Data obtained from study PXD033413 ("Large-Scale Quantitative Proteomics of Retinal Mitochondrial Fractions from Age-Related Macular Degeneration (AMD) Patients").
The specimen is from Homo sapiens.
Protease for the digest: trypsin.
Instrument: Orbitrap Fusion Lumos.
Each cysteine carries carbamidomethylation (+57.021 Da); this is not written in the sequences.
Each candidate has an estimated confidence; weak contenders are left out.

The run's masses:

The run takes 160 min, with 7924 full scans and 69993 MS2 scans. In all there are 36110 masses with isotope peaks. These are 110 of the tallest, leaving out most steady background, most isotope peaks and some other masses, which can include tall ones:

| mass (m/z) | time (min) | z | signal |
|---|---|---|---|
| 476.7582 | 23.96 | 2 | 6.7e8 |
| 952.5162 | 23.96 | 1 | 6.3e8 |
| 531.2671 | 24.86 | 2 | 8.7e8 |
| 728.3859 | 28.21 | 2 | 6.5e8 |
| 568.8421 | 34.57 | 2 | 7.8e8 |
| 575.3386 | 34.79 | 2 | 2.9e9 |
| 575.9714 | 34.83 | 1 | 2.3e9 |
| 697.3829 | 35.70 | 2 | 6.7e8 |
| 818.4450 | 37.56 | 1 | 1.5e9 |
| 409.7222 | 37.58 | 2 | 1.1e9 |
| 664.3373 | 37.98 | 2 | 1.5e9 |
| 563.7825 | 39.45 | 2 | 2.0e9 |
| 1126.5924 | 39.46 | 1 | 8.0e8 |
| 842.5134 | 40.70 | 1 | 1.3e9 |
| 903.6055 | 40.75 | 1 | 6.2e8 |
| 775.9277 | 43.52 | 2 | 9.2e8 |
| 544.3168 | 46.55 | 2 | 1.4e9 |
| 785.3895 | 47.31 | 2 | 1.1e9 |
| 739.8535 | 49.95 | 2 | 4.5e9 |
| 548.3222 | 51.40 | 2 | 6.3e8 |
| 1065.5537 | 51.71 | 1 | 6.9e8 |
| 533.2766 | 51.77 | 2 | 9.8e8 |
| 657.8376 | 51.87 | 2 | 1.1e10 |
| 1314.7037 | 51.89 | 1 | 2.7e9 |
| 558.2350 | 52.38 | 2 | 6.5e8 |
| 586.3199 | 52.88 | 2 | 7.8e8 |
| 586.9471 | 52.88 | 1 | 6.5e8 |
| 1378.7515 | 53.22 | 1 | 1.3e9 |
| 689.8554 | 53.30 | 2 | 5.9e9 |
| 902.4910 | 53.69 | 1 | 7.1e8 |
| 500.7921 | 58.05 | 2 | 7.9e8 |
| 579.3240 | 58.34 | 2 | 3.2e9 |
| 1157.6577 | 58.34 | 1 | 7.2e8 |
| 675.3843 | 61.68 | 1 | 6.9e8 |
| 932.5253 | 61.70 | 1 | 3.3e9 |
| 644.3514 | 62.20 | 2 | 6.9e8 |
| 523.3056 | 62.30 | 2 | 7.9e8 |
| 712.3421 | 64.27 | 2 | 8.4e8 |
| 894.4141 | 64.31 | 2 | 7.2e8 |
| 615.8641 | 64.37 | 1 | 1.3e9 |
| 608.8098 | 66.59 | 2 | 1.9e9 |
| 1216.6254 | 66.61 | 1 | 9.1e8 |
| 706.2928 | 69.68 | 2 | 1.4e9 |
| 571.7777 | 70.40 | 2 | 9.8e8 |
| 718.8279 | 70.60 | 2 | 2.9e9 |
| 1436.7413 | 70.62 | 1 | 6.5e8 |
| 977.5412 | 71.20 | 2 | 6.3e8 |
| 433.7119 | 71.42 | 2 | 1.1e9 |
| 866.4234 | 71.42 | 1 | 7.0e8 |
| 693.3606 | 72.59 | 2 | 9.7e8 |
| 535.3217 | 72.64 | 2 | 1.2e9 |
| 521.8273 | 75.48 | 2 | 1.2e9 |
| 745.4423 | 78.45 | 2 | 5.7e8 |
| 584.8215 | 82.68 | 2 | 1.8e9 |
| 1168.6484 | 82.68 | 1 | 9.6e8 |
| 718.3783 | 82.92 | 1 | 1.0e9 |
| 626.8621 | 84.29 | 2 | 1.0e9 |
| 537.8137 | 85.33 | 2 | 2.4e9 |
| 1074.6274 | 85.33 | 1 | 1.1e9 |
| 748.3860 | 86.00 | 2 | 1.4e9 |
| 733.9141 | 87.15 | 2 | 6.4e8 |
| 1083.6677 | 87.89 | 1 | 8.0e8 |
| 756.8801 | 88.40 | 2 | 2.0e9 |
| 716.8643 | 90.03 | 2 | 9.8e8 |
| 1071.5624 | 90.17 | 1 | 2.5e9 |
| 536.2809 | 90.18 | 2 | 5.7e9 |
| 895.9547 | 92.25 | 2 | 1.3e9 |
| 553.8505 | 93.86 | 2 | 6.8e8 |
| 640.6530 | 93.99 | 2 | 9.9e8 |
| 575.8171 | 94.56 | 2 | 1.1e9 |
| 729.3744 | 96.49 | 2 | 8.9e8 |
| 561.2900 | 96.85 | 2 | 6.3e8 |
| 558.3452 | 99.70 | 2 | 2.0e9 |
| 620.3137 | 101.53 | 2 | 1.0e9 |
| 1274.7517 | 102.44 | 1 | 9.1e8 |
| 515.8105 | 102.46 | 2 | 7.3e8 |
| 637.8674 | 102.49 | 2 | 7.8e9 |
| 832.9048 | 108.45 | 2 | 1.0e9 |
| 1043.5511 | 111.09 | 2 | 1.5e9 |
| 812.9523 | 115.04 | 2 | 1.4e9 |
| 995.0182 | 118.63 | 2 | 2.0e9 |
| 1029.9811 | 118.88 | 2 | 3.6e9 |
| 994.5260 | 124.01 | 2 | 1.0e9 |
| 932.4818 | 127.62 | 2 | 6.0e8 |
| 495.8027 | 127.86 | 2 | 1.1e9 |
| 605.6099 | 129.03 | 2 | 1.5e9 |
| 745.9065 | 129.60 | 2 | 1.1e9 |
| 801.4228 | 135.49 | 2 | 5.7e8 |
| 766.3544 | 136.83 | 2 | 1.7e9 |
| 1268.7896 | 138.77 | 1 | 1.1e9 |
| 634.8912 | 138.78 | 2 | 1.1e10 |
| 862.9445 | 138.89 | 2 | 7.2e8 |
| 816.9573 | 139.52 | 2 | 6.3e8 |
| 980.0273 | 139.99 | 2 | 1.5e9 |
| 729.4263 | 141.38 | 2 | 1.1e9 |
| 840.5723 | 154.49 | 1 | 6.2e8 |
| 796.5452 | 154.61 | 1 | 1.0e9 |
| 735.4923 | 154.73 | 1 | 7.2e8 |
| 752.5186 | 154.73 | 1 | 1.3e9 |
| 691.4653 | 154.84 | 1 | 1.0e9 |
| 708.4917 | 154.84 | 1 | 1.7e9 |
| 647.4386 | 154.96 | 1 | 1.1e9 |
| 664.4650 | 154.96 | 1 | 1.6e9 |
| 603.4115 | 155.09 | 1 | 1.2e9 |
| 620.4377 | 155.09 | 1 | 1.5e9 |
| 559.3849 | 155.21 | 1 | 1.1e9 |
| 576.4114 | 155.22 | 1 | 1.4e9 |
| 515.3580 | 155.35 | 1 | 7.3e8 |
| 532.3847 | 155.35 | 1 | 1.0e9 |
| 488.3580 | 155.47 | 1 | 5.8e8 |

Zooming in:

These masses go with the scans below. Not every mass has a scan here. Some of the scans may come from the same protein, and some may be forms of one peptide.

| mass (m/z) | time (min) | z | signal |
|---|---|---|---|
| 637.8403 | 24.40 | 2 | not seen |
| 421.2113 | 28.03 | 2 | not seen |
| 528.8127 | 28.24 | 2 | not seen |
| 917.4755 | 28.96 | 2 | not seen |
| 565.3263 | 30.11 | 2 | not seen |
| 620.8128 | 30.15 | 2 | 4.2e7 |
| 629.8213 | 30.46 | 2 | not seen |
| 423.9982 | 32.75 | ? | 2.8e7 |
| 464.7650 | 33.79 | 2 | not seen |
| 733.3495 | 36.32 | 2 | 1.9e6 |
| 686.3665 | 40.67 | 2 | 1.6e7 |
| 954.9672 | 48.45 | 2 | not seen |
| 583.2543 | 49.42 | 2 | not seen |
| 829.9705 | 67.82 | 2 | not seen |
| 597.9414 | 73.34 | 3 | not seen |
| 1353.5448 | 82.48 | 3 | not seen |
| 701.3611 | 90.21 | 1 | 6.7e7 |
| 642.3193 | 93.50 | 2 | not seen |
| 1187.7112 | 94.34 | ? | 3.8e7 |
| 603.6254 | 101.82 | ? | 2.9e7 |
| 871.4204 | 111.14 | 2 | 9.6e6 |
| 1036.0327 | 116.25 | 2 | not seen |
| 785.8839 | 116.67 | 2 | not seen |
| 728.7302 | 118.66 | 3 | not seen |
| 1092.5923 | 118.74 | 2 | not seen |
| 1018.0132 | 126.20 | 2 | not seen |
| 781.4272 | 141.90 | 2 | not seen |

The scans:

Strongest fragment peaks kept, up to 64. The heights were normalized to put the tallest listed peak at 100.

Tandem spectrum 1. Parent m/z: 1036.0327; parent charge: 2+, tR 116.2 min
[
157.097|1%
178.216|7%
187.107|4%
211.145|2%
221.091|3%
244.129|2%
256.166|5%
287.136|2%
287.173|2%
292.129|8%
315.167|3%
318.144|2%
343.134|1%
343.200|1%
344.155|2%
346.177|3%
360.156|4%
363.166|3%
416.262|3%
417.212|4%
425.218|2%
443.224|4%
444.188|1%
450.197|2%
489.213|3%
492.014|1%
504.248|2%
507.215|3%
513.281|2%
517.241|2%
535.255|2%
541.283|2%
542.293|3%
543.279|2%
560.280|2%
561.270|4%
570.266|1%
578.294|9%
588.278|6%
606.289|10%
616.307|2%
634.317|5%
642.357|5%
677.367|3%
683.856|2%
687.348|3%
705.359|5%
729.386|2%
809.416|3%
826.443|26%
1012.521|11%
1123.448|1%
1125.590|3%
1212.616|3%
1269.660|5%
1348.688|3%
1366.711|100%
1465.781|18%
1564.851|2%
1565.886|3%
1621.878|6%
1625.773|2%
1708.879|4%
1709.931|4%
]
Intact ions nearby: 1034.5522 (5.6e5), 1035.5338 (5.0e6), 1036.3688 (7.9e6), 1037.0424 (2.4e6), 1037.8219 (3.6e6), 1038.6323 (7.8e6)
Annotated peaks: y3 = 416.262, y5 = 642.357, y6 = 729.386, y7 = 826.443, y8 = 1012.521, y9 = 1125.590, y11 = 1269.660, y12 = 1366.711, y12++ = 683.856, y13 = 1465.781, y14 = 1564.851, y15 = 1621.878, y16 = 1708.879, b2 = 221.091, b3 = 292.129, b4 = 363.166, b5 = 450.197, b6 = 507.215, b7 = 606.289, b8 = 705.359, y7-NH3 = 809.416, y12-H2O = 1348.688, b6-H2O = 489.213, b7-H2O = 588.278, b8-H2O = 687.348, a7 = 578.294, internal GV = 157.097, internal SGV = 244.129, internal GVV = 256.166, internal GAAS = 287.136, internal ASGV = 315.167, internal SGVV = 343.200
Proposed sequence: YGAASGVVPGSLWPSPEQLR (very strong)
Protein: Large ribosomal subunit protein mL64 (GADD45GIP1, Q8TAE8)

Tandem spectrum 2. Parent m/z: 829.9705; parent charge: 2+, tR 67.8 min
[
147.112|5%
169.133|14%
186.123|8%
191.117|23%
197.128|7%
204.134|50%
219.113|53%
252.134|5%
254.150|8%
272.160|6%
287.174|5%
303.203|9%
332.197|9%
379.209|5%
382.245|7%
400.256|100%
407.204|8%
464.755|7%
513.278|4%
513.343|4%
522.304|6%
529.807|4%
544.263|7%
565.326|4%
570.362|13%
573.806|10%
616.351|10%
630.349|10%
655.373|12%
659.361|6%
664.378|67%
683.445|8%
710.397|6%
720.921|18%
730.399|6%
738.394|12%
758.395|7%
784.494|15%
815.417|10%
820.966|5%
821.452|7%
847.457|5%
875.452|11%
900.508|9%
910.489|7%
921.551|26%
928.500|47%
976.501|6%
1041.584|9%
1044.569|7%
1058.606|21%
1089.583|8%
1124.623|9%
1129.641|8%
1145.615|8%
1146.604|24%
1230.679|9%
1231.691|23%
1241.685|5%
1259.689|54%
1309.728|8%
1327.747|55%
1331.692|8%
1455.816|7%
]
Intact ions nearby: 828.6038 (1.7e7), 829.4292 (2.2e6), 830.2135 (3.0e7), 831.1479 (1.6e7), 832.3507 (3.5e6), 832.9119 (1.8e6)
Annotated peaks: y1 = 147.112, y2 = 204.134, y3 = 303.203, y4 = 400.256, y5 = 513.343, y6 = 570.362, y7 = 683.445, y8 = 784.494, y9 = 921.551, y10 = 1058.606, y10++ = 529.807, y11 = 1129.641, y11++ = 565.326, y13 = 1327.747, y13++ = 664.378, y14++ = 720.921, b2 = 219.113, b3 = 332.197, b7 = 738.394, b8 = 875.452, b9 = 976.501, b10 = 1089.583, b11 = 1146.604, b11++ = 573.806, b12 = 1259.689, b12++ = 630.349, b14 = 1455.816, y2-H2O = 186.123, y4-H2O = 382.245, y10-NH3 = 1041.584, y13-H2O = 1309.728, y13-H2O++ = 655.373, b12-H2O = 1241.685, a2 = 191.117, a7 = 710.397, a8 = 847.457, a12 = 1231.691, parent-H2O++ = 820.966, parent-NH3++ = 821.452, internal PV-CO = 169.133, internal PV = 197.128, internal PVG = 254.150, internal TLG = 272.160, internal PTAH = 407.204, internal PTAHH = 544.263
Proposed sequence: FALPTAHHTLGLPVGK (very strong)
Protein: NADH-cytochrome b5 reductase 1 (CYB5R1, Q9UHQ9)

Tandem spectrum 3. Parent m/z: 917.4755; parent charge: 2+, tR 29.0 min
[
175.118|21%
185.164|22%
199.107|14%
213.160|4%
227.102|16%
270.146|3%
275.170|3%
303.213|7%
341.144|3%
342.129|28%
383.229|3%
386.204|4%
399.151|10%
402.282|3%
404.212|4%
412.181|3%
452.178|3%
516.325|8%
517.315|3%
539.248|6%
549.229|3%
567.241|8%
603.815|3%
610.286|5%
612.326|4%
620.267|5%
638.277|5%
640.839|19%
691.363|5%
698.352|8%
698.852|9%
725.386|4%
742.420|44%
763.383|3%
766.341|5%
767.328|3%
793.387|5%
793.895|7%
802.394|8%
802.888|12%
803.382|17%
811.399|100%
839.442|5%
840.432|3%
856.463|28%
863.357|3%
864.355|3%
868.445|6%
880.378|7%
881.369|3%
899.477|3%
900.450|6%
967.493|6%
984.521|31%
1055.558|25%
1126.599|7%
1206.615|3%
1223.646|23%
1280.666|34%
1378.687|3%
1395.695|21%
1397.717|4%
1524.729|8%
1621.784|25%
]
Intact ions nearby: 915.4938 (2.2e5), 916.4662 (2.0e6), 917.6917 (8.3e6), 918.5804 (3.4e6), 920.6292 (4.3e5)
Annotated peaks: y1 = 175.118, y2 = 303.213, y3 = 402.282, y4 = 516.325, y6 = 742.420, y7 = 856.463, y8 = 984.521, y9 = 1055.558, y10 = 1126.599, y11 = 1223.646, y11++ = 612.326, y12 = 1280.666, y12++ = 640.839, y13 = 1395.695, y13++ = 698.352, y14 = 1524.729, y15 = 1621.784, y15++ = 811.399, b2 = 213.160, y6-NH3 = 725.386, y7-NH3 = 839.442, y8-NH3 = 967.493, y11-NH3 = 1206.615, y11-NH3++ = 603.815, y15-H2O++ = 802.394, y15-NH3++ = 802.888, a2 = 185.164, internal PE-CO = 199.107, internal PE = 227.102, internal NPE = 341.144, internal PED = 342.129, internal PEDG = 399.151, internal PEDGPA = 567.241, y13++ iso1 = 698.852
Proposed sequence: VIPEDGPAAQNPENVKR (very strong)
Protein: 2-oxoglutarate dehydrogenase complex component E1 (OGDH, Q02218)

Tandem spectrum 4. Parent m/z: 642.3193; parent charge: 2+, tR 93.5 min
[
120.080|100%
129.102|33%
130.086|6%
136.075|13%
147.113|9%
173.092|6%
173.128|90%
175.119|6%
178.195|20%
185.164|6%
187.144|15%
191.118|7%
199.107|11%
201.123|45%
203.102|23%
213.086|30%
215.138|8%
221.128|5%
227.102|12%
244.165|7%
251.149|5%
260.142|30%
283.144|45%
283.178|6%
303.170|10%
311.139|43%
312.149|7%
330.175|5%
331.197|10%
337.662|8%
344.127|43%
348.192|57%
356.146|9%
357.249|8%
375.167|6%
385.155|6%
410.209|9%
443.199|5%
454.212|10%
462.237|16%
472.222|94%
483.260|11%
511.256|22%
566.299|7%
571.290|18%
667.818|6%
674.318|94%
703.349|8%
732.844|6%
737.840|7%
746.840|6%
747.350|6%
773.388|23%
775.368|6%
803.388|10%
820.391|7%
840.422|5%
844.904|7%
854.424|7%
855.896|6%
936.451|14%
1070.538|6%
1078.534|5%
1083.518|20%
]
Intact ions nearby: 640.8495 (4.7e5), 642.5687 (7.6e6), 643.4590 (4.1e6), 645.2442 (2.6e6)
Annotated peaks: y2 = 203.102, y3 = 331.197, y4 = 462.237, y6 = 674.318, y6++ = 337.662, y7 = 773.388, y8 = 936.451, y9 = 1083.518, b2 = 201.123, b3 = 348.192, b4 = 511.256, a2 = 173.128, a4 = 483.260, internal PD = 213.086, internal MK = 260.142, internal FY-CO = 283.144, internal FY = 311.139, internal PDM = 344.127, internal DMK = 375.167, internal FYV = 410.209, internal VPDM = 443.199, internal PDMK = 472.222, imm(F) = 120.080, imm(Y) = 136.075
Proposed sequence: SIFYVPDMKPS (very strong)
Protein: Heat shock protein 75 kDa, mitochondrial (TRAP1, Q12931)

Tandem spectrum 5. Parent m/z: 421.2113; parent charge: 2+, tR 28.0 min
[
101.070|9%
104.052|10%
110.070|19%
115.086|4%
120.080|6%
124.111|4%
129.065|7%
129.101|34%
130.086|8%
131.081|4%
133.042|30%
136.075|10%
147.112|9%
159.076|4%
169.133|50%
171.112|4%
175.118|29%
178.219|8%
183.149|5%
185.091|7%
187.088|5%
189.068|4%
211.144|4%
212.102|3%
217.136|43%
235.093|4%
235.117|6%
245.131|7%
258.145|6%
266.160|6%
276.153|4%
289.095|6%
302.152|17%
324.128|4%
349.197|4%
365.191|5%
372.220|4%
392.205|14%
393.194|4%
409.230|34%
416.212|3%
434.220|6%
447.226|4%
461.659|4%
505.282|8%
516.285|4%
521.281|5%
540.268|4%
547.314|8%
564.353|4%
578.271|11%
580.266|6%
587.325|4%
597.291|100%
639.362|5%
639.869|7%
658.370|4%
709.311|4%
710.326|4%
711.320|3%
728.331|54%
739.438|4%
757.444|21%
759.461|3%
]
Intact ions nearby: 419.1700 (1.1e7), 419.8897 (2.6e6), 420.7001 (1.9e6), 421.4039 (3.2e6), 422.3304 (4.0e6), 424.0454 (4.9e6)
Annotated peaks: y1 = 175.118, y3 = 409.230, y4 = 540.268, y5 = 597.291, y6 = 728.331, b2 = 245.131, b3 = 302.152, y3-NH3 = 392.205, y5-NH3 = 580.266, a2 = 217.136, internal MG = 189.068, internal PH = 235.117, imm(M) = 104.052, imm(H) = 110.070
Proposed sequence: IMGMPHR (very strong)
Protein: 2-oxoglutarate dehydrogenase complex component E1 (OGDH, Q02218)

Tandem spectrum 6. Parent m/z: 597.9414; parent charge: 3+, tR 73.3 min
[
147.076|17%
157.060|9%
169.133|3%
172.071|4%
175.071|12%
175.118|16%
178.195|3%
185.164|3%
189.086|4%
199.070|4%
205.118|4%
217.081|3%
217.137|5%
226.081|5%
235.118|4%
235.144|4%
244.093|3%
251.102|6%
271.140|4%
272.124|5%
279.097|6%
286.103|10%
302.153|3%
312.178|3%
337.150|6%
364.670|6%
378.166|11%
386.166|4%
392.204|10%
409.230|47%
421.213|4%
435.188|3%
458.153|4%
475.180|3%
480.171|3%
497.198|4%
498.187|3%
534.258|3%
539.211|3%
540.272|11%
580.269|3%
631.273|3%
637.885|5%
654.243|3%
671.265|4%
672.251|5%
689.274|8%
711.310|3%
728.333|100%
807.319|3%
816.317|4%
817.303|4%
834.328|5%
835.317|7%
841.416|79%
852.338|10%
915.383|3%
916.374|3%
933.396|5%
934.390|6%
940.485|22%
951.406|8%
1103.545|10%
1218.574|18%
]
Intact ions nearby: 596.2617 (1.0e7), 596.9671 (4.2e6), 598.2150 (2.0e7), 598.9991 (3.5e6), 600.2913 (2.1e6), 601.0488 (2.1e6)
Compared with scan 5, the neutral mass is about 950.39 Da heavier. Shared peaks include scan 5's y1, y3, y4 and y6.
Annotated peaks: y1 = 175.118, y2 = 312.178, y3 = 409.230, y3++ = 205.118, y4 = 540.272, y6 = 728.333, y6++ = 364.670, y7 = 841.416, y7++ = 421.213, y8 = 940.485, y9 = 1103.545, y10 = 1218.574, b2 = 175.071, b5 = 475.180, b7 = 689.274, b8 = 852.338, b9 = 951.406, y3-NH3 = 392.204, y5-NH3 = 580.269, y6-NH3 = 711.310, b2-H2O = 157.060, b3-H2O = 286.103, b5-NH3 = 458.153, b7-H2O = 671.265, b7-NH3 = 672.251, b8-H2O = 834.328, b8-NH3 = 835.317, b9-H2O = 933.396, a2 = 147.076, internal NG = 172.071, internal SE-CO = 189.086, internal SE-H2O = 199.070, internal SE = 217.081, internal EN-H2O = 226.081, internal PH = 235.118, internal EN = 244.093, internal DY-CO = 251.102, internal NGV = 271.140, internal GVD = 272.124, internal DY = 279.097, internal IMG = 302.153, internal VDY = 378.166, internal NGVD = 386.166, internal GVDY = 435.188
Proposed sequence: SSENGVDYVIMGMPHR (very strong)
Protein: 2-oxoglutarate dehydrogenase complex component E1 (OGDH, Q02218)

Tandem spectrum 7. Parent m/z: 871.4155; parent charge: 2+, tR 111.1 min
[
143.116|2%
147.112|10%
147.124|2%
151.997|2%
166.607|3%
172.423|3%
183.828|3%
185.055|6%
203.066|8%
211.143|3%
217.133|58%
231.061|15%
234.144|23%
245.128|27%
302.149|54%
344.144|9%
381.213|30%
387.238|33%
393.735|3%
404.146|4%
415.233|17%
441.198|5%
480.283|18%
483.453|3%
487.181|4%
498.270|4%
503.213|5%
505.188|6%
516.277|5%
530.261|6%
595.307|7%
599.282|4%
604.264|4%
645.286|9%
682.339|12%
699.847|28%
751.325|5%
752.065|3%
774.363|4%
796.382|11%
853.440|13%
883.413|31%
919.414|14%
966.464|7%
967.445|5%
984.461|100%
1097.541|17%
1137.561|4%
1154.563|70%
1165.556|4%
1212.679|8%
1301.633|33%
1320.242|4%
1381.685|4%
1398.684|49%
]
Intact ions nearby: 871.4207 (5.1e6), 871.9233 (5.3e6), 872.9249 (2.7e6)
Annotated peaks: y1 = 147.112, y2 = 234.144, y3 = 381.213, y4 = 480.283, y5 = 595.307, y6 = 682.339, y7 = 796.382, y8 = 883.413, y9 = 984.461, y10 = 1097.541, y11 = 1154.563, y12 = 1301.633, y13 = 1398.684, y13++ = 699.847, b2 = 231.061, b3 = 344.144, b4 = 441.198, b6 = 645.286, a2 = 203.066, internal IP = 211.143, internal PF-CO = 217.133, internal PF = 245.128, internal PFG = 302.149, internal IPFG = 415.233, internal PFGIT = 516.277
Proposed sequence: DDIPFGITSNSDVFSK (very strong)
Protein: Protein disulfide-isomerase (P4HB, P07237)

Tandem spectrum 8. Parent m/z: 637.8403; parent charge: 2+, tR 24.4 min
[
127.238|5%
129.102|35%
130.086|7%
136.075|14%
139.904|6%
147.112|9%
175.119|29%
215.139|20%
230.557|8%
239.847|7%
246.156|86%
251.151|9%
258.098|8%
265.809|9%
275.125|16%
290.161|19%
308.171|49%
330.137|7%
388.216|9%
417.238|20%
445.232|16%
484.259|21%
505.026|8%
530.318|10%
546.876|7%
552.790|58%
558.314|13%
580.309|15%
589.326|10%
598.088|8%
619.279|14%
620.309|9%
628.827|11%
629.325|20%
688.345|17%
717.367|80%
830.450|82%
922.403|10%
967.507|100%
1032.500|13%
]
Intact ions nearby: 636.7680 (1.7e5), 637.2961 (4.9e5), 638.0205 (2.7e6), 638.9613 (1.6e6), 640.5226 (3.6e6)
Annotated peaks: y1 = 175.119, y4 = 580.309, y5 = 717.367, y6 = 830.450, y7 = 967.507, y7++ = 484.259, y8++ = 552.790, b3 = 308.171, b4 = 445.232, b5 = 558.314, b3-H2O = 290.161, a4 = 417.238, a5 = 530.318, parent-H2O++ = 628.827, parent-NH3++ = 629.325, internal HL = 251.151, internal HH = 275.125, imm(Y) = 136.075
Proposed sequence: AVHHLHYIER (very strong)
Protein: Small ribosomal subunit protein uS5m (MRPS5, P82675)

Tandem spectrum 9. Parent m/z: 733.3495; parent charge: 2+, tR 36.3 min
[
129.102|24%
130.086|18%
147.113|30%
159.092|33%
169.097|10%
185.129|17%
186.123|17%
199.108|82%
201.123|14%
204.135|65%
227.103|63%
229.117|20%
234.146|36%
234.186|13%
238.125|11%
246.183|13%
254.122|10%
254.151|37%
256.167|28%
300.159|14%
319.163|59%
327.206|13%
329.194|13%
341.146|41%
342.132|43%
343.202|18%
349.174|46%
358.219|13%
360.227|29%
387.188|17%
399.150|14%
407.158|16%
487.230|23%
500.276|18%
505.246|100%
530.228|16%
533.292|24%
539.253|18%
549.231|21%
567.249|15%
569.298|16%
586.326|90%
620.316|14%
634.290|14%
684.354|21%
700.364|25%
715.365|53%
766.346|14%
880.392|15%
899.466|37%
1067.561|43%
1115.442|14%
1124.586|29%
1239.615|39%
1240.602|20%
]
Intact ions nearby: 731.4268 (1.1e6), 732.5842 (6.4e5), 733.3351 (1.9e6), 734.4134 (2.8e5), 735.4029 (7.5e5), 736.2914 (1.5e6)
Annotated peaks: y1 = 147.113, y2 = 246.183, y3 = 360.227, y5 = 586.326, y6 = 700.364, y8 = 899.466, y10 = 1067.561, y11 = 1124.586, y12 = 1239.615, y12++ = 620.316, b2 = 227.103, b3 = 342.132, b4 = 399.150, b6 = 567.249, b8 = 766.346, b9 = 880.392, y1-H2O = 129.102, y1-NH3 = 130.086, y3-NH3 = 343.202, y5-NH3 = 569.298, b6-H2O = 549.231, a2 = 199.108, a6 = 539.253, internal PA = 169.097, internal NPE = 341.146
Proposed sequence: PEDGPAAQNPENVK (very strong)
Protein: 2-oxoglutarate dehydrogenase complex component E1 (OGDH, Q02218)

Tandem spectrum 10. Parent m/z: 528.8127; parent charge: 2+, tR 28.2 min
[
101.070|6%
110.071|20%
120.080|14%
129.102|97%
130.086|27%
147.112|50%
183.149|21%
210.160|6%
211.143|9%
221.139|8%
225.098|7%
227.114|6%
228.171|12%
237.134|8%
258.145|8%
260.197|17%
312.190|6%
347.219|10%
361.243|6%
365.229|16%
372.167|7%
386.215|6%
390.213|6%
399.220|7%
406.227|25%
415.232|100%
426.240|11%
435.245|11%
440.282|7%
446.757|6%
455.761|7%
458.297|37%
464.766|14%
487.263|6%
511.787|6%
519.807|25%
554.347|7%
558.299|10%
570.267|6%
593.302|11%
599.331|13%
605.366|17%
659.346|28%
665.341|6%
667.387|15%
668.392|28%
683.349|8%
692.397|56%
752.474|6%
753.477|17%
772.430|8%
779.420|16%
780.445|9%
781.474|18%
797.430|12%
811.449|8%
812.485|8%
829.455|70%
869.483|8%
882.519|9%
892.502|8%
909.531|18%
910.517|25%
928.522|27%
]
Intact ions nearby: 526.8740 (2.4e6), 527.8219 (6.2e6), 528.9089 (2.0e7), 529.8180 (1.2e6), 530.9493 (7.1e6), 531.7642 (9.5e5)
Annotated peaks: y1 = 147.112, y2 = 260.197, y3 = 361.243, y4 = 458.297, y5 = 605.366, y6 = 692.397, y7 = 829.455, y7++ = 415.232, y8 = 928.522, y8++ = 464.766, b2 = 228.171, b3 = 365.229, b5 = 599.331, b7 = 797.430, b7++ = 399.220, b8 = 910.517, b8++ = 455.761, y1-H2O = 129.102, y1-NH3 = 130.086, y4-H2O = 440.282, y4-NH3++ = 221.139, y7-H2O = 811.449, y7-H2O++ = 406.227, b2-H2O = 210.160, b2-NH3 = 211.143, b3-H2O = 347.219, b7-H2O = 779.420, b7-H2O++ = 390.213, b8-H2O = 892.502, b8-H2O++ = 446.757, a8 = 882.519, parent-H2O++ = 519.807, internal HS = 225.098, internal VH = 237.134, internal PTL = 312.190, internal HSF = 372.167, imm(H) = 110.071, imm(F) = 120.080
Proposed sequence: KVHSFPTLK (very strong)
Protein: Protein disulfide-isomerase (P4HB, P07237)

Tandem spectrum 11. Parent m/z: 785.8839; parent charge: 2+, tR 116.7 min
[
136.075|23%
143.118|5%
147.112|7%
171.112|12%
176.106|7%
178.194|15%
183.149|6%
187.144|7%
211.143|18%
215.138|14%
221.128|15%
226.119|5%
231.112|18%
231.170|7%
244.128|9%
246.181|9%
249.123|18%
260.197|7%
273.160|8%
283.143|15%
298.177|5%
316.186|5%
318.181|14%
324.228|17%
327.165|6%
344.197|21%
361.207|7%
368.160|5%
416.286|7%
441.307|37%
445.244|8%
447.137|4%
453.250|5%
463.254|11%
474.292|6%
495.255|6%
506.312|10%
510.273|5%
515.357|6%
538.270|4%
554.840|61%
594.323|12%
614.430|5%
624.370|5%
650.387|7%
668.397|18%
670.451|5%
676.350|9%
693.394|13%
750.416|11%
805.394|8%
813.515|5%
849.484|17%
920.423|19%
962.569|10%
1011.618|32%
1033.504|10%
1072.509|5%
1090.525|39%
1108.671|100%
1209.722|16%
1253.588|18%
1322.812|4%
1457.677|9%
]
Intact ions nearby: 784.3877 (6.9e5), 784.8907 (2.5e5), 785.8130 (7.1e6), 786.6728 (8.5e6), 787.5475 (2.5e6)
Annotated peaks: y2 = 246.181, y3 = 361.207, y4 = 474.292, y6 = 676.350, y7 = 805.394, y8 = 920.423, y9 = 1033.504, y10 = 1090.525, y11 = 1253.588, y13 = 1457.677, b2 = 171.112, b3 = 318.181, b5 = 538.270, y10-H2O = 1072.509, a2 = 143.118, a5 = 510.273, internal GFY = 368.160, internal DESD = 447.137, imm(Y) = 136.075
Proposed sequence: LGFYGLDESDLDKV (very strong)
Protein: 2-oxoglutarate dehydrogenase complex component E1 (OGDH, Q02218)

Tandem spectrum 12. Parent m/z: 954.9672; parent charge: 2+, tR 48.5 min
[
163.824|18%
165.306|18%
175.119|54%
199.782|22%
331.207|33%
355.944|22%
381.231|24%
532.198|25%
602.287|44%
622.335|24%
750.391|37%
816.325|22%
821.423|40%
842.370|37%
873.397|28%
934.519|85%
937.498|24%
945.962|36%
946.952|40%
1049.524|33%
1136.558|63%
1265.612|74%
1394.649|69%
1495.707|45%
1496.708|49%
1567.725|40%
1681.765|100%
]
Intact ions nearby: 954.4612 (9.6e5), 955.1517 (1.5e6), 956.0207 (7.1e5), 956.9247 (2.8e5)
Annotated peaks: y1 = 175.119, y3 = 331.207, y5 = 622.335, y6 = 750.391, y7 = 821.423, y8 = 934.519, y9 = 1049.524, y10 = 1136.558, y11 = 1265.612, y12 = 1394.649, y13 = 1495.707, y15 = 1681.765, parent-H2O++ = 945.962, y13 iso1 = 1496.708
Proposed sequence: KVDATEESDLAQQYGVR (very strong)
Protein: Protein disulfide-isomerase (P4HB, P07237)

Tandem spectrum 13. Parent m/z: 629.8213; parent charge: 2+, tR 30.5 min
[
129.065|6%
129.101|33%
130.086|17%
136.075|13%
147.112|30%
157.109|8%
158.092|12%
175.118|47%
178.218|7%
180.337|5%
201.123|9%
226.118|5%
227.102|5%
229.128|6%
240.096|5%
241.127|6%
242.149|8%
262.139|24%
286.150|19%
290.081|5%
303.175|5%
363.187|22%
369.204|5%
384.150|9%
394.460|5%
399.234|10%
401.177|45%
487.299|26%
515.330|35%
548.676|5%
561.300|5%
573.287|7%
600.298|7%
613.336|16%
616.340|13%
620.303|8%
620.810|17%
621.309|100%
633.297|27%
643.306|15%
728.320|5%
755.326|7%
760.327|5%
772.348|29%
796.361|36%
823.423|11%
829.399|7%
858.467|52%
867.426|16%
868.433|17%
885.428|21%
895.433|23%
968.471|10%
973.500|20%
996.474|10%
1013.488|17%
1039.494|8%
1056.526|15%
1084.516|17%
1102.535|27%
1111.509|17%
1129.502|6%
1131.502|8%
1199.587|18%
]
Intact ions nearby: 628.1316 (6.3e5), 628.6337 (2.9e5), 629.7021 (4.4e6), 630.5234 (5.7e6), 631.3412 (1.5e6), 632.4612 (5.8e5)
Annotated peaks: y1 = 175.118, y4 = 487.299, y5 = 616.340, y7 = 858.467, y8 = 973.500, y9 = 1102.535, b2 = 286.150, b3 = 401.177, b5 = 643.306, b6 = 772.348, b7 = 885.428, b8 = 1013.488, b9 = 1084.516, y1-H2O = 157.109, y1-NH3 = 158.092, y2-NH3 = 229.128, b3-NH3 = 384.150, b6-NH3 = 755.326, b7-H2O = 867.426, a9 = 1056.526, parent-NH3++ = 621.309, internal LQ = 242.149, b7-H2O iso1 = 868.433
Proposed sequence: REDLEELQAR (very strong)
Protein: NADH-cytochrome b5 reductase 1 (CYB5R1, Q9UHQ9)

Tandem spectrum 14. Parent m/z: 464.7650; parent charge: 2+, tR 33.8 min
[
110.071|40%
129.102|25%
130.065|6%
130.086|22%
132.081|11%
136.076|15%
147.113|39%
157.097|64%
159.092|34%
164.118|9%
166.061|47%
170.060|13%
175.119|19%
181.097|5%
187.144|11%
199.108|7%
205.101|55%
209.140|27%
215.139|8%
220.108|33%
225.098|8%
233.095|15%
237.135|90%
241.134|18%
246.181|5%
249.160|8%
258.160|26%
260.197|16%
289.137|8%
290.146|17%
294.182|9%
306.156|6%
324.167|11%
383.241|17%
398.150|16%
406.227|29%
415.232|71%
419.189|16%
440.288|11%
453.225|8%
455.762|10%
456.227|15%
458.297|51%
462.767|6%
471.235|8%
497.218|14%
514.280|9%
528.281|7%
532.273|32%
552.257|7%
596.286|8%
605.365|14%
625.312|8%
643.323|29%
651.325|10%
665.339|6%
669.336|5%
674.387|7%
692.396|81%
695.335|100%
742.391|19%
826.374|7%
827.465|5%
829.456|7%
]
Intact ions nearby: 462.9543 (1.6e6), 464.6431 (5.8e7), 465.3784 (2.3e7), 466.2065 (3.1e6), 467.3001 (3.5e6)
Compared with scan 10, this peptide measures about 128.10 Da lighter. Recurring here: that scan's y1, y2, y4, y5, y6, y7 and y7++. Moved by the same mass: that scan's b3 to 237.135 (b2 here), b5 to 471.235 (b4 here), b7 to 669.336 (b6 here).
Annotated peaks: y1 = 147.113, y2 = 260.197, y4 = 458.297, y5 = 605.365, y6 = 692.396, y7 = 829.456, y7++ = 415.232, b2 = 237.135, b3 = 324.167, b4 = 471.235, b6 = 669.336, y1-H2O = 129.102, y1-NH3 = 130.086, y4-H2O = 440.288, y5-H2O++ = 294.182, y6-H2O = 674.387, y7-H2O++ = 406.227, b3-H2O = 306.156, b4-H2O = 453.225, b6-H2O = 651.325, a2 = 209.140, parent-H2O++ = 455.762, internal PT-H2O = 181.097, internal TL-CO = 187.144, internal PT = 199.108, internal TL = 215.139, internal HS = 225.098, imm(H) = 110.071
Proposed sequence: VHSFPTLK (very strong)
Protein: Protein disulfide-isomerase (P4HB, P07237)
Probable co-eluting peptide: WVEMHVK [z=2] - y2 = 246.181, y3 = 383.241, y4 = 514.280, y5 = 643.323, y6 = 742.391

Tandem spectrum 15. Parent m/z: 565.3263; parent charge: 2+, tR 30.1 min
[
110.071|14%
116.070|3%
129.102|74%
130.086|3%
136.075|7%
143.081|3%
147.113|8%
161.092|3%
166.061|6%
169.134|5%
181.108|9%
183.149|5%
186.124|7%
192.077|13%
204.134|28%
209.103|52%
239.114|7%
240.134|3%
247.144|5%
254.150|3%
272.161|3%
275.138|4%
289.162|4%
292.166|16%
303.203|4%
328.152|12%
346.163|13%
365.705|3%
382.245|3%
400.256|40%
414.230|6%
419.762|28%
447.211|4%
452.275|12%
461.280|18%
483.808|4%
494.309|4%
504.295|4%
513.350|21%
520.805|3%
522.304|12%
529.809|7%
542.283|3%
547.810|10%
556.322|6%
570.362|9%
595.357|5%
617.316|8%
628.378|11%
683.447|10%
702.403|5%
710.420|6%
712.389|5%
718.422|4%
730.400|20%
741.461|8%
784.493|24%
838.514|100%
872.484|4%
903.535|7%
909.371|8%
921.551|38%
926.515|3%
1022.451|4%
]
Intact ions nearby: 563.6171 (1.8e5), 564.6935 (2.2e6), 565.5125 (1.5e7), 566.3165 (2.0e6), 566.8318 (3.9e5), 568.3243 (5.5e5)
Compared with scan 2, this peptide measures about 529.29 Da lighter. The peaks in common include that scan's y2, y3, y4, y6, y7, y8, y9 and y10++. Moved by the same mass: that scan's b7 to 209.103 (b2 here), b8 to 346.163 (b3 here), b9 to 447.211 (b4 here), b11 to 617.316 (b6 here), b12 to 730.400 (b7 here).
Annotated peaks: y1 = 147.113, y2 = 204.134, y3 = 303.203, y4 = 400.256, y6 = 570.362, y7 = 683.447, y8 = 784.493, y9 = 921.551, y9++ = 461.280, y10++ = 529.809, b2 = 209.103, b3 = 346.163, b4 = 447.211, b6 = 617.316, b7 = 730.400, b7++ = 365.705, b8++ = 414.230, b9 = 926.515, y1-H2O = 129.102, y1-NH3 = 130.086, y2-H2O = 186.124, y4-H2O = 382.245, y9-H2O = 903.535, y9-H2O++ = 452.275, y10-H2O++ = 520.805, b3-H2O = 328.152, b5-H2O = 542.283, b7-H2O = 712.389, a2 = 181.108, a7 = 702.403, parent-H2O++ = 556.322, internal HT = 239.114, internal PVG = 254.150, internal TLG = 272.161, imm(H) = 110.071
Proposed sequence: AHHTLGLPVGK (very strong)
Protein: NADH-cytochrome b5 reductase 1 (CYB5R1, Q9UHQ9)

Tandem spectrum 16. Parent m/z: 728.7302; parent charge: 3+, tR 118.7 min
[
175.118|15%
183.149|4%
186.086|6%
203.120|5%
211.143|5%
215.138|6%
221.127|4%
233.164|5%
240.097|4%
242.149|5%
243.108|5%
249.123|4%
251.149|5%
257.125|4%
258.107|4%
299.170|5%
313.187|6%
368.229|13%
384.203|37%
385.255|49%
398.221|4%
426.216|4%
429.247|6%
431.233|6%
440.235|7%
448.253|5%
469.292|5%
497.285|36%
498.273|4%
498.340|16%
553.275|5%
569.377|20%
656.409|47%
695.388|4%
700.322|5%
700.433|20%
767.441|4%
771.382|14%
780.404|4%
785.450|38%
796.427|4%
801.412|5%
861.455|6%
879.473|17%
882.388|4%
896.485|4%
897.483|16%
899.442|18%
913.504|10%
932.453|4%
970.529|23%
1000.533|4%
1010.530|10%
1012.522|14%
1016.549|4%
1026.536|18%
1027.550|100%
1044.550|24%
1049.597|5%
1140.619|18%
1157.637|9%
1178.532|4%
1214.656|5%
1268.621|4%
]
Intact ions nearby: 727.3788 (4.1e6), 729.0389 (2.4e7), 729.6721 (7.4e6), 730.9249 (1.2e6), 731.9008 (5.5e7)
Annotated peaks: y1 = 175.118, y3 = 385.255, y4 = 498.340, y5 = 569.377, y6 = 656.409, y7 = 785.450, y8 = 913.504, y9 = 970.529, y10 = 1027.550, b3 = 384.203, b4 = 497.285, b6 = 695.388, b7 = 796.427, b8 = 897.483, b9 = 1044.550, b10 = 1157.637, b11 = 1214.656, y3-NH3 = 368.229, y7-H2O = 767.441, y8-NH3 = 896.485, y8-H2O++ = 448.253, y10-NH3 = 1010.530, b8-H2O = 879.473, b8-H2O++ = 440.235, b9-H2O = 1026.536, a4 = 469.292, a9 = 1016.549, internal LP-CO = 183.149, internal GQ = 186.086, internal LP = 211.143, internal TF-CO = 221.127, internal QE-H2O = 240.097, internal GGQ = 243.108, internal TF = 249.123, internal HL = 251.149, internal QE = 258.107, internal FHL = 398.221
Proposed sequence: VFHLPTTTFIGGQESALPLR (very strong)
Protein: 2-oxoglutarate dehydrogenase complex component E1 (OGDH, Q02218)

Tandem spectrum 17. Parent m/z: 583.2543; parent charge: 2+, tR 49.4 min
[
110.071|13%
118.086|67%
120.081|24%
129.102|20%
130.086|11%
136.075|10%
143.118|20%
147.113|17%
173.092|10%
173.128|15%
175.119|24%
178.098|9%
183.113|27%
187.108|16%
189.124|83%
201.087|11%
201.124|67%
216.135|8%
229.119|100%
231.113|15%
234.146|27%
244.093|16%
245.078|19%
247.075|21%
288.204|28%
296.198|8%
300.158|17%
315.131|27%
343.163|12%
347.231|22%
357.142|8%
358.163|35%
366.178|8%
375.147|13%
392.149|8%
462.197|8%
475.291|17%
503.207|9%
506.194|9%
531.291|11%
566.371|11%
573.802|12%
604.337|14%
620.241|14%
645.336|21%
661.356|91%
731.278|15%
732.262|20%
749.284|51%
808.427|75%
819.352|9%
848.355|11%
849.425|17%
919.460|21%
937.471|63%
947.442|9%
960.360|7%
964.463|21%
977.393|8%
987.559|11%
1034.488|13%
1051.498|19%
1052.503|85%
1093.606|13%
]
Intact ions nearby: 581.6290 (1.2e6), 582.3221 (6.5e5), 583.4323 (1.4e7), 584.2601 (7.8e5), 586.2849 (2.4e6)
Annotated peaks: y1 = 118.086, y2 = 189.124, b2 = 247.075, b5 = 506.194, b6 = 620.241, b7 = 749.284, b8 = 848.355, b9 = 977.393, y3-H2O = 300.158, b7-H2O = 731.278, b7-NH3 = 732.262, b9-NH3 = 960.360, internal ANE = 315.131, internal NEV = 343.163, internal EVE = 358.163
Proposed sequence: MDSTANEVEAV (very strong)
Protein: Protein disulfide-isomerase (P4HB, P07237)

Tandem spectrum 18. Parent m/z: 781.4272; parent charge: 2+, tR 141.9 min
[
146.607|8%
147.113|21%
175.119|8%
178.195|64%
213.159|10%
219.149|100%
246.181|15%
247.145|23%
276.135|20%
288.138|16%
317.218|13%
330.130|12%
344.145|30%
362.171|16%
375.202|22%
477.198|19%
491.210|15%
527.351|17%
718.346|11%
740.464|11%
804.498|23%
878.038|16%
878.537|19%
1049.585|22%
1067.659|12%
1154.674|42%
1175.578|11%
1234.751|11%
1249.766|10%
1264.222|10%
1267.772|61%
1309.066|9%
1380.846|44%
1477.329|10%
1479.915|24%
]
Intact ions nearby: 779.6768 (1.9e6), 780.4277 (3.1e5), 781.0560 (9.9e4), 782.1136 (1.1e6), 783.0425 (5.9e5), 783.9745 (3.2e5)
Annotated peaks: no ion series assigned
Proposed sequence: no confident match
A peptide near this m/z would explain some peaks: FVDDLFQVILSTSRPVPLAVK [z=3] - y1 = 147.113, y2 = 246.181, b2 = 247.145, y3 = 317.218, b3 = 362.171, b4 = 477.198, y5 = 527.351, y10 = 1067.659, y12 = 1267.772

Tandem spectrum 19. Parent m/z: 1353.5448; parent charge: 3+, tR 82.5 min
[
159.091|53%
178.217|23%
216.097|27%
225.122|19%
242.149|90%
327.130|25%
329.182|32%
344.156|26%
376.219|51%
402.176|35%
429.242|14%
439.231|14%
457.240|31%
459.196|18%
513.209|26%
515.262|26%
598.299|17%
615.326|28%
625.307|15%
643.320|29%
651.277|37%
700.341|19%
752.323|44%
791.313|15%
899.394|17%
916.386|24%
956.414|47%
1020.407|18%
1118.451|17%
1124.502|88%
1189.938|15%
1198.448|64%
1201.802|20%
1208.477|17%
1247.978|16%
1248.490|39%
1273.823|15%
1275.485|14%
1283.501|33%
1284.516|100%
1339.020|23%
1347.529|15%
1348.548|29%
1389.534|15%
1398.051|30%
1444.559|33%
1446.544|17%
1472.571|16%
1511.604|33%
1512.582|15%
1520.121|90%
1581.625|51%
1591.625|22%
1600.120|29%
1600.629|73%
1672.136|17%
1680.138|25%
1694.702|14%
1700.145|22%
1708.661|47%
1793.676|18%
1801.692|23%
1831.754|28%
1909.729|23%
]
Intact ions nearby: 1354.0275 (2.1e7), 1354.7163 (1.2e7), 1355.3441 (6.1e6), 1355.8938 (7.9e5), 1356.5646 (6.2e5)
Annotated peaks: y3 = 376.219, y5 = 651.277, y6 = 752.323, y7 = 899.394, y8 = 956.414, y10 = 1124.502, y11 = 1284.516, y12 = 1444.559, y13 = 1581.625, y13++ = 791.313, y14 = 1694.702, y15 = 1831.754, y15++ = 916.386, y18++ = 1118.451, y19++ = 1198.448, y20++ = 1247.978, y21++ = 1283.501, y22++ = 1347.529, y23++ = 1398.051, y25++ = 1520.121, y26++ = 1600.120, y27++ = 1680.138, y28++ = 1708.661, y29++ = 1801.692, b2 = 242.149, b3 = 329.182, b5 = 457.240, b6 = 643.320, b7 = 700.341, b9 = 1020.407, y19-NH3++ = 1189.938, y22-NH3++ = 1339.020, y23-NH3++ = 1389.534, y25-NH3++ = 1511.604, y26-NH3++ = 1591.625, y28-NH3++ = 1700.145, b2-NH3 = 225.122, b5-H2O = 439.231, b6-H2O = 625.307, b12-NH3 = 1348.548, a5 = 429.242, a6 = 615.326, internal QS = 216.097, internal QSGA = 344.156, internal SGAW = 402.176, imm(W) = 159.091, y20++ iso1 = 1248.490, y26++ iso1 = 1600.629
Proposed sequence: LQSGAWGCCPFTQAVCCEDHIHCCPAGFTCDTQK (very strong)
Protein: Progranulin (GRN, P28799)

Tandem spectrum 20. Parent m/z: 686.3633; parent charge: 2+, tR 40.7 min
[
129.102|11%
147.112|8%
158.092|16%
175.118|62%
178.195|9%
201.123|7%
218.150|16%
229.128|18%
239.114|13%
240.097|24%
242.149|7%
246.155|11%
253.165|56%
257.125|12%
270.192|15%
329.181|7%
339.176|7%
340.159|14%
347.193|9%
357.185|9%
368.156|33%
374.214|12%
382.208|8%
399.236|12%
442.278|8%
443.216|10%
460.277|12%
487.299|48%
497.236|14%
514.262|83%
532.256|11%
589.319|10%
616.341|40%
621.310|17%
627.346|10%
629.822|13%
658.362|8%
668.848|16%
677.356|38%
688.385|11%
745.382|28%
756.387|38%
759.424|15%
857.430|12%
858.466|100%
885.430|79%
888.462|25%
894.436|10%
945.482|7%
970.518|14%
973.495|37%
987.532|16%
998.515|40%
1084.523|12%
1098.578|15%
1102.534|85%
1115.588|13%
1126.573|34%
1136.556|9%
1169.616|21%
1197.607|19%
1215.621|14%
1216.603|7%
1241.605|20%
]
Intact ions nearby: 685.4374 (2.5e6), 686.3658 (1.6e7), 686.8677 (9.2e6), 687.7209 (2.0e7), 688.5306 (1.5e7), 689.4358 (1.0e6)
Relative to scan 13, this peptide measures about 113.08 Da heavier. Recurring here: that scan's y1, y4, y5, y7, y8 and y9. Moved by the same mass: scan 13's b2 to 399.236 (b3 here), b3 to 514.262 (b4 here), b5 to 756.387 (b6 here), b6 to 885.430 (b7 here), b7 to 998.515 (b8 here).
Annotated peaks: y1 = 175.118, y2 = 246.155, y3 = 374.214, y4 = 487.299, y5 = 616.341, y6 = 745.382, y7 = 858.466, y8 = 973.495, y9 = 1102.534, y10++ = 629.822, b2 = 270.192, b3 = 399.236, b4 = 514.262, b5 = 627.346, b6 = 756.387, b7 = 885.430, b7++ = 443.216, b8 = 998.515, b9 = 1126.573, b10 = 1197.607, y1-NH3 = 158.092, y2-NH3 = 229.128, y3-NH3 = 357.185, y9-H2O = 1084.523, y10-NH3 = 1241.605, y10-NH3++ = 621.310, b2-NH3 = 253.165, b3-NH3 = 382.208, b4-NH3 = 497.236, a7 = 857.430, a8 = 970.518, a9 = 1098.578, a10 = 1169.616, parent-H2O++ = 677.356, internal LQ = 242.149
Proposed sequence: LREDLEELQAR (very strong)
Protein: NADH-cytochrome b5 reductase 1 (CYB5R1, Q9UHQ9)

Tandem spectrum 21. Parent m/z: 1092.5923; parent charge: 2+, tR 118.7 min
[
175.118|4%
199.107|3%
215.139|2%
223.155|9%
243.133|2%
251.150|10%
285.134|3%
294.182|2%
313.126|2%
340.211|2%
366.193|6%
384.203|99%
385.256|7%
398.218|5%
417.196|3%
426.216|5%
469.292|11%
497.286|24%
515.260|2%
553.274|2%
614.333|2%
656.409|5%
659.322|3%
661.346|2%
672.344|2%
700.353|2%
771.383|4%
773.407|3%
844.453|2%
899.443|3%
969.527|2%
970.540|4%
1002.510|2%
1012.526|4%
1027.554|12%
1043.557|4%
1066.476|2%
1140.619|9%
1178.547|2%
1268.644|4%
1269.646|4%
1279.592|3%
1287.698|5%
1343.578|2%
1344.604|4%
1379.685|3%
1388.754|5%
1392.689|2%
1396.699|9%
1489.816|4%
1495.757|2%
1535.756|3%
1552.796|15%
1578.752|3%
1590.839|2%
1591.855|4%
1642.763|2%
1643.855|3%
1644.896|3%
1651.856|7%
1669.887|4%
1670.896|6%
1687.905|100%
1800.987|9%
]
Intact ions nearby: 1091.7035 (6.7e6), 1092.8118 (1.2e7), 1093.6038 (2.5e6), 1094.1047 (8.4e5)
Same neutral mass as scan 16, in a different charge state and at about the same time. Recurring here: scan 16's b3, b4, y1, y3, y6, y9 and y10.
Annotated peaks: y1 = 175.118, y3 = 385.256, y6 = 656.409, y9 = 970.540, y10 = 1027.554, y12 = 1287.698, y13 = 1388.754, y14 = 1489.816, y15 = 1590.839, y16 = 1687.905, y16++ = 844.453, y17 = 1800.987, y18++ = 969.527, b3 = 384.203, b4 = 497.286, y16-H2O = 1669.887, b3-H2O = 366.193, a4 = 469.292, internal PT = 199.107, internal HL-CO = 223.155, internal HL = 251.150, internal FH = 285.134, internal FHL = 398.218, y15 iso1 = 1591.855, y16-H2O iso1 = 1670.896
Proposed sequence: VFHLPTTTFIGGQESALPLR (very strong)
Protein: 2-oxoglutarate dehydrogenase complex component E1 (OGDH, Q02218)
Probable co-eluting peptide: FANSLVGVQQQLQAFNTYR [z=2] - y4 = 553.274, y6 = 771.383, y7 = 899.443, y8 = 1012.526, y10 = 1268.644, y11 = 1396.699, y12 = 1495.757, y13 = 1552.796, y14 = 1651.856

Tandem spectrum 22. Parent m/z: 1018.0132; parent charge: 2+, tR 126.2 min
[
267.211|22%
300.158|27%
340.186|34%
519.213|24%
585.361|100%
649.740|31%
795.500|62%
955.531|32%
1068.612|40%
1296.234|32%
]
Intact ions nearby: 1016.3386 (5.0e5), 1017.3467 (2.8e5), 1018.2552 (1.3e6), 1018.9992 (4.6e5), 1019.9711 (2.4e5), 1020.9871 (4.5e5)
Annotated peaks: y5 = 585.361, y7 = 795.500, y8 = 955.531, y9 = 1068.612, b3 = 300.158, internal LPE = 340.186
Proposed sequence: EGLYMNTGTICPLPELVK (strong)
Protein: Serine palmitoyltransferase 1 (SPTLC1, O15269)

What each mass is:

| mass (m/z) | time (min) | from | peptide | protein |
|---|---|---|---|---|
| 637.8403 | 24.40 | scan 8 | AVHHLHYIER | MRPS5 |
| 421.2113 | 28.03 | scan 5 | IMGMPHR | OGDH |
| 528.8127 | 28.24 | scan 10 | KVHSFPTLK | P4HB |
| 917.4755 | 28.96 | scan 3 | VIPEDGPAAQNPENVKR | OGDH |
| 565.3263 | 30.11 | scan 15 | AHHTLGLPVGK | CYB5R1 |
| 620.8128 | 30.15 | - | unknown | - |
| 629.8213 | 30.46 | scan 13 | REDLEELQAR | CYB5R1 |
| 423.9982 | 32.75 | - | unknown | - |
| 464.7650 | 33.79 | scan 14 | VHSFPTLK | P4HB |
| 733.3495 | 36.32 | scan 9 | PEDGPAAQNPENVK | OGDH |
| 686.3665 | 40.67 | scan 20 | LREDLEELQAR | CYB5R1 |
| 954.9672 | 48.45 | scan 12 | KVDATEESDLAQQYGVR | P4HB |
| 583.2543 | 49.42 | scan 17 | MDSTANEVEAV | P4HB |
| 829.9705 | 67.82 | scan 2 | FALPTAHHTLGLPVGK | CYB5R1 |
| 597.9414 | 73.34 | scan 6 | SSENGVDYVIMGMPHR | OGDH |
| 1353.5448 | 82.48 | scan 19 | LQSGAWGCCPFTQAVCCEDHIHCCPAGFTCDTQK | GRN |
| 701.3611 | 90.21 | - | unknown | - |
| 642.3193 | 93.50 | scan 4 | SIFYVPDMKPS | TRAP1 |
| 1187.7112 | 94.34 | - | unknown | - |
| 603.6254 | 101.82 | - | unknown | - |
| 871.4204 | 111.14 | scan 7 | DDIPFGITSNSDVFSK | P4HB |
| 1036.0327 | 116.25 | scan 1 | YGAASGVVPGSLWPSPEQLR | GADD45GIP1 |
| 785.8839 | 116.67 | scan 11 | LGFYGLDESDLDKV | OGDH |
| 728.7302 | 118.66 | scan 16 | VFHLPTTTFIGGQESALPLR | OGDH |
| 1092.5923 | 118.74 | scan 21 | VFHLPTTTFIGGQESALPLR | OGDH |
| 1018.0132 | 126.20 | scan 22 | EGLYMNTGTICPLPELVK | SPTLC1 |
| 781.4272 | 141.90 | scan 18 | unknown | - |

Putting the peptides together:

- Scans 2, 13, 15 and 20: 4 peptides of NADH-cytochrome b5 reductase 1 (CYB5R1, Q9UHQ9). These scans cover residues 66-81 and 222-232 of its 305 residues.
- Scans 3, 5, 6, 9, 11, 16 and 21: 6 peptides of 2-oxoglutarate dehydrogenase complex component E1 (OGDH, Q02218). These scans cover residues 172-204, 297-312 and 884-900 of its 1023 residues.
- Scans 7, 10, 12, 14 and 17: 5 peptides of Protein disulfide-isomerase (P4HB, P07237). These scans cover residues 81-97, 180-195 and 425-444 of its 508 residues.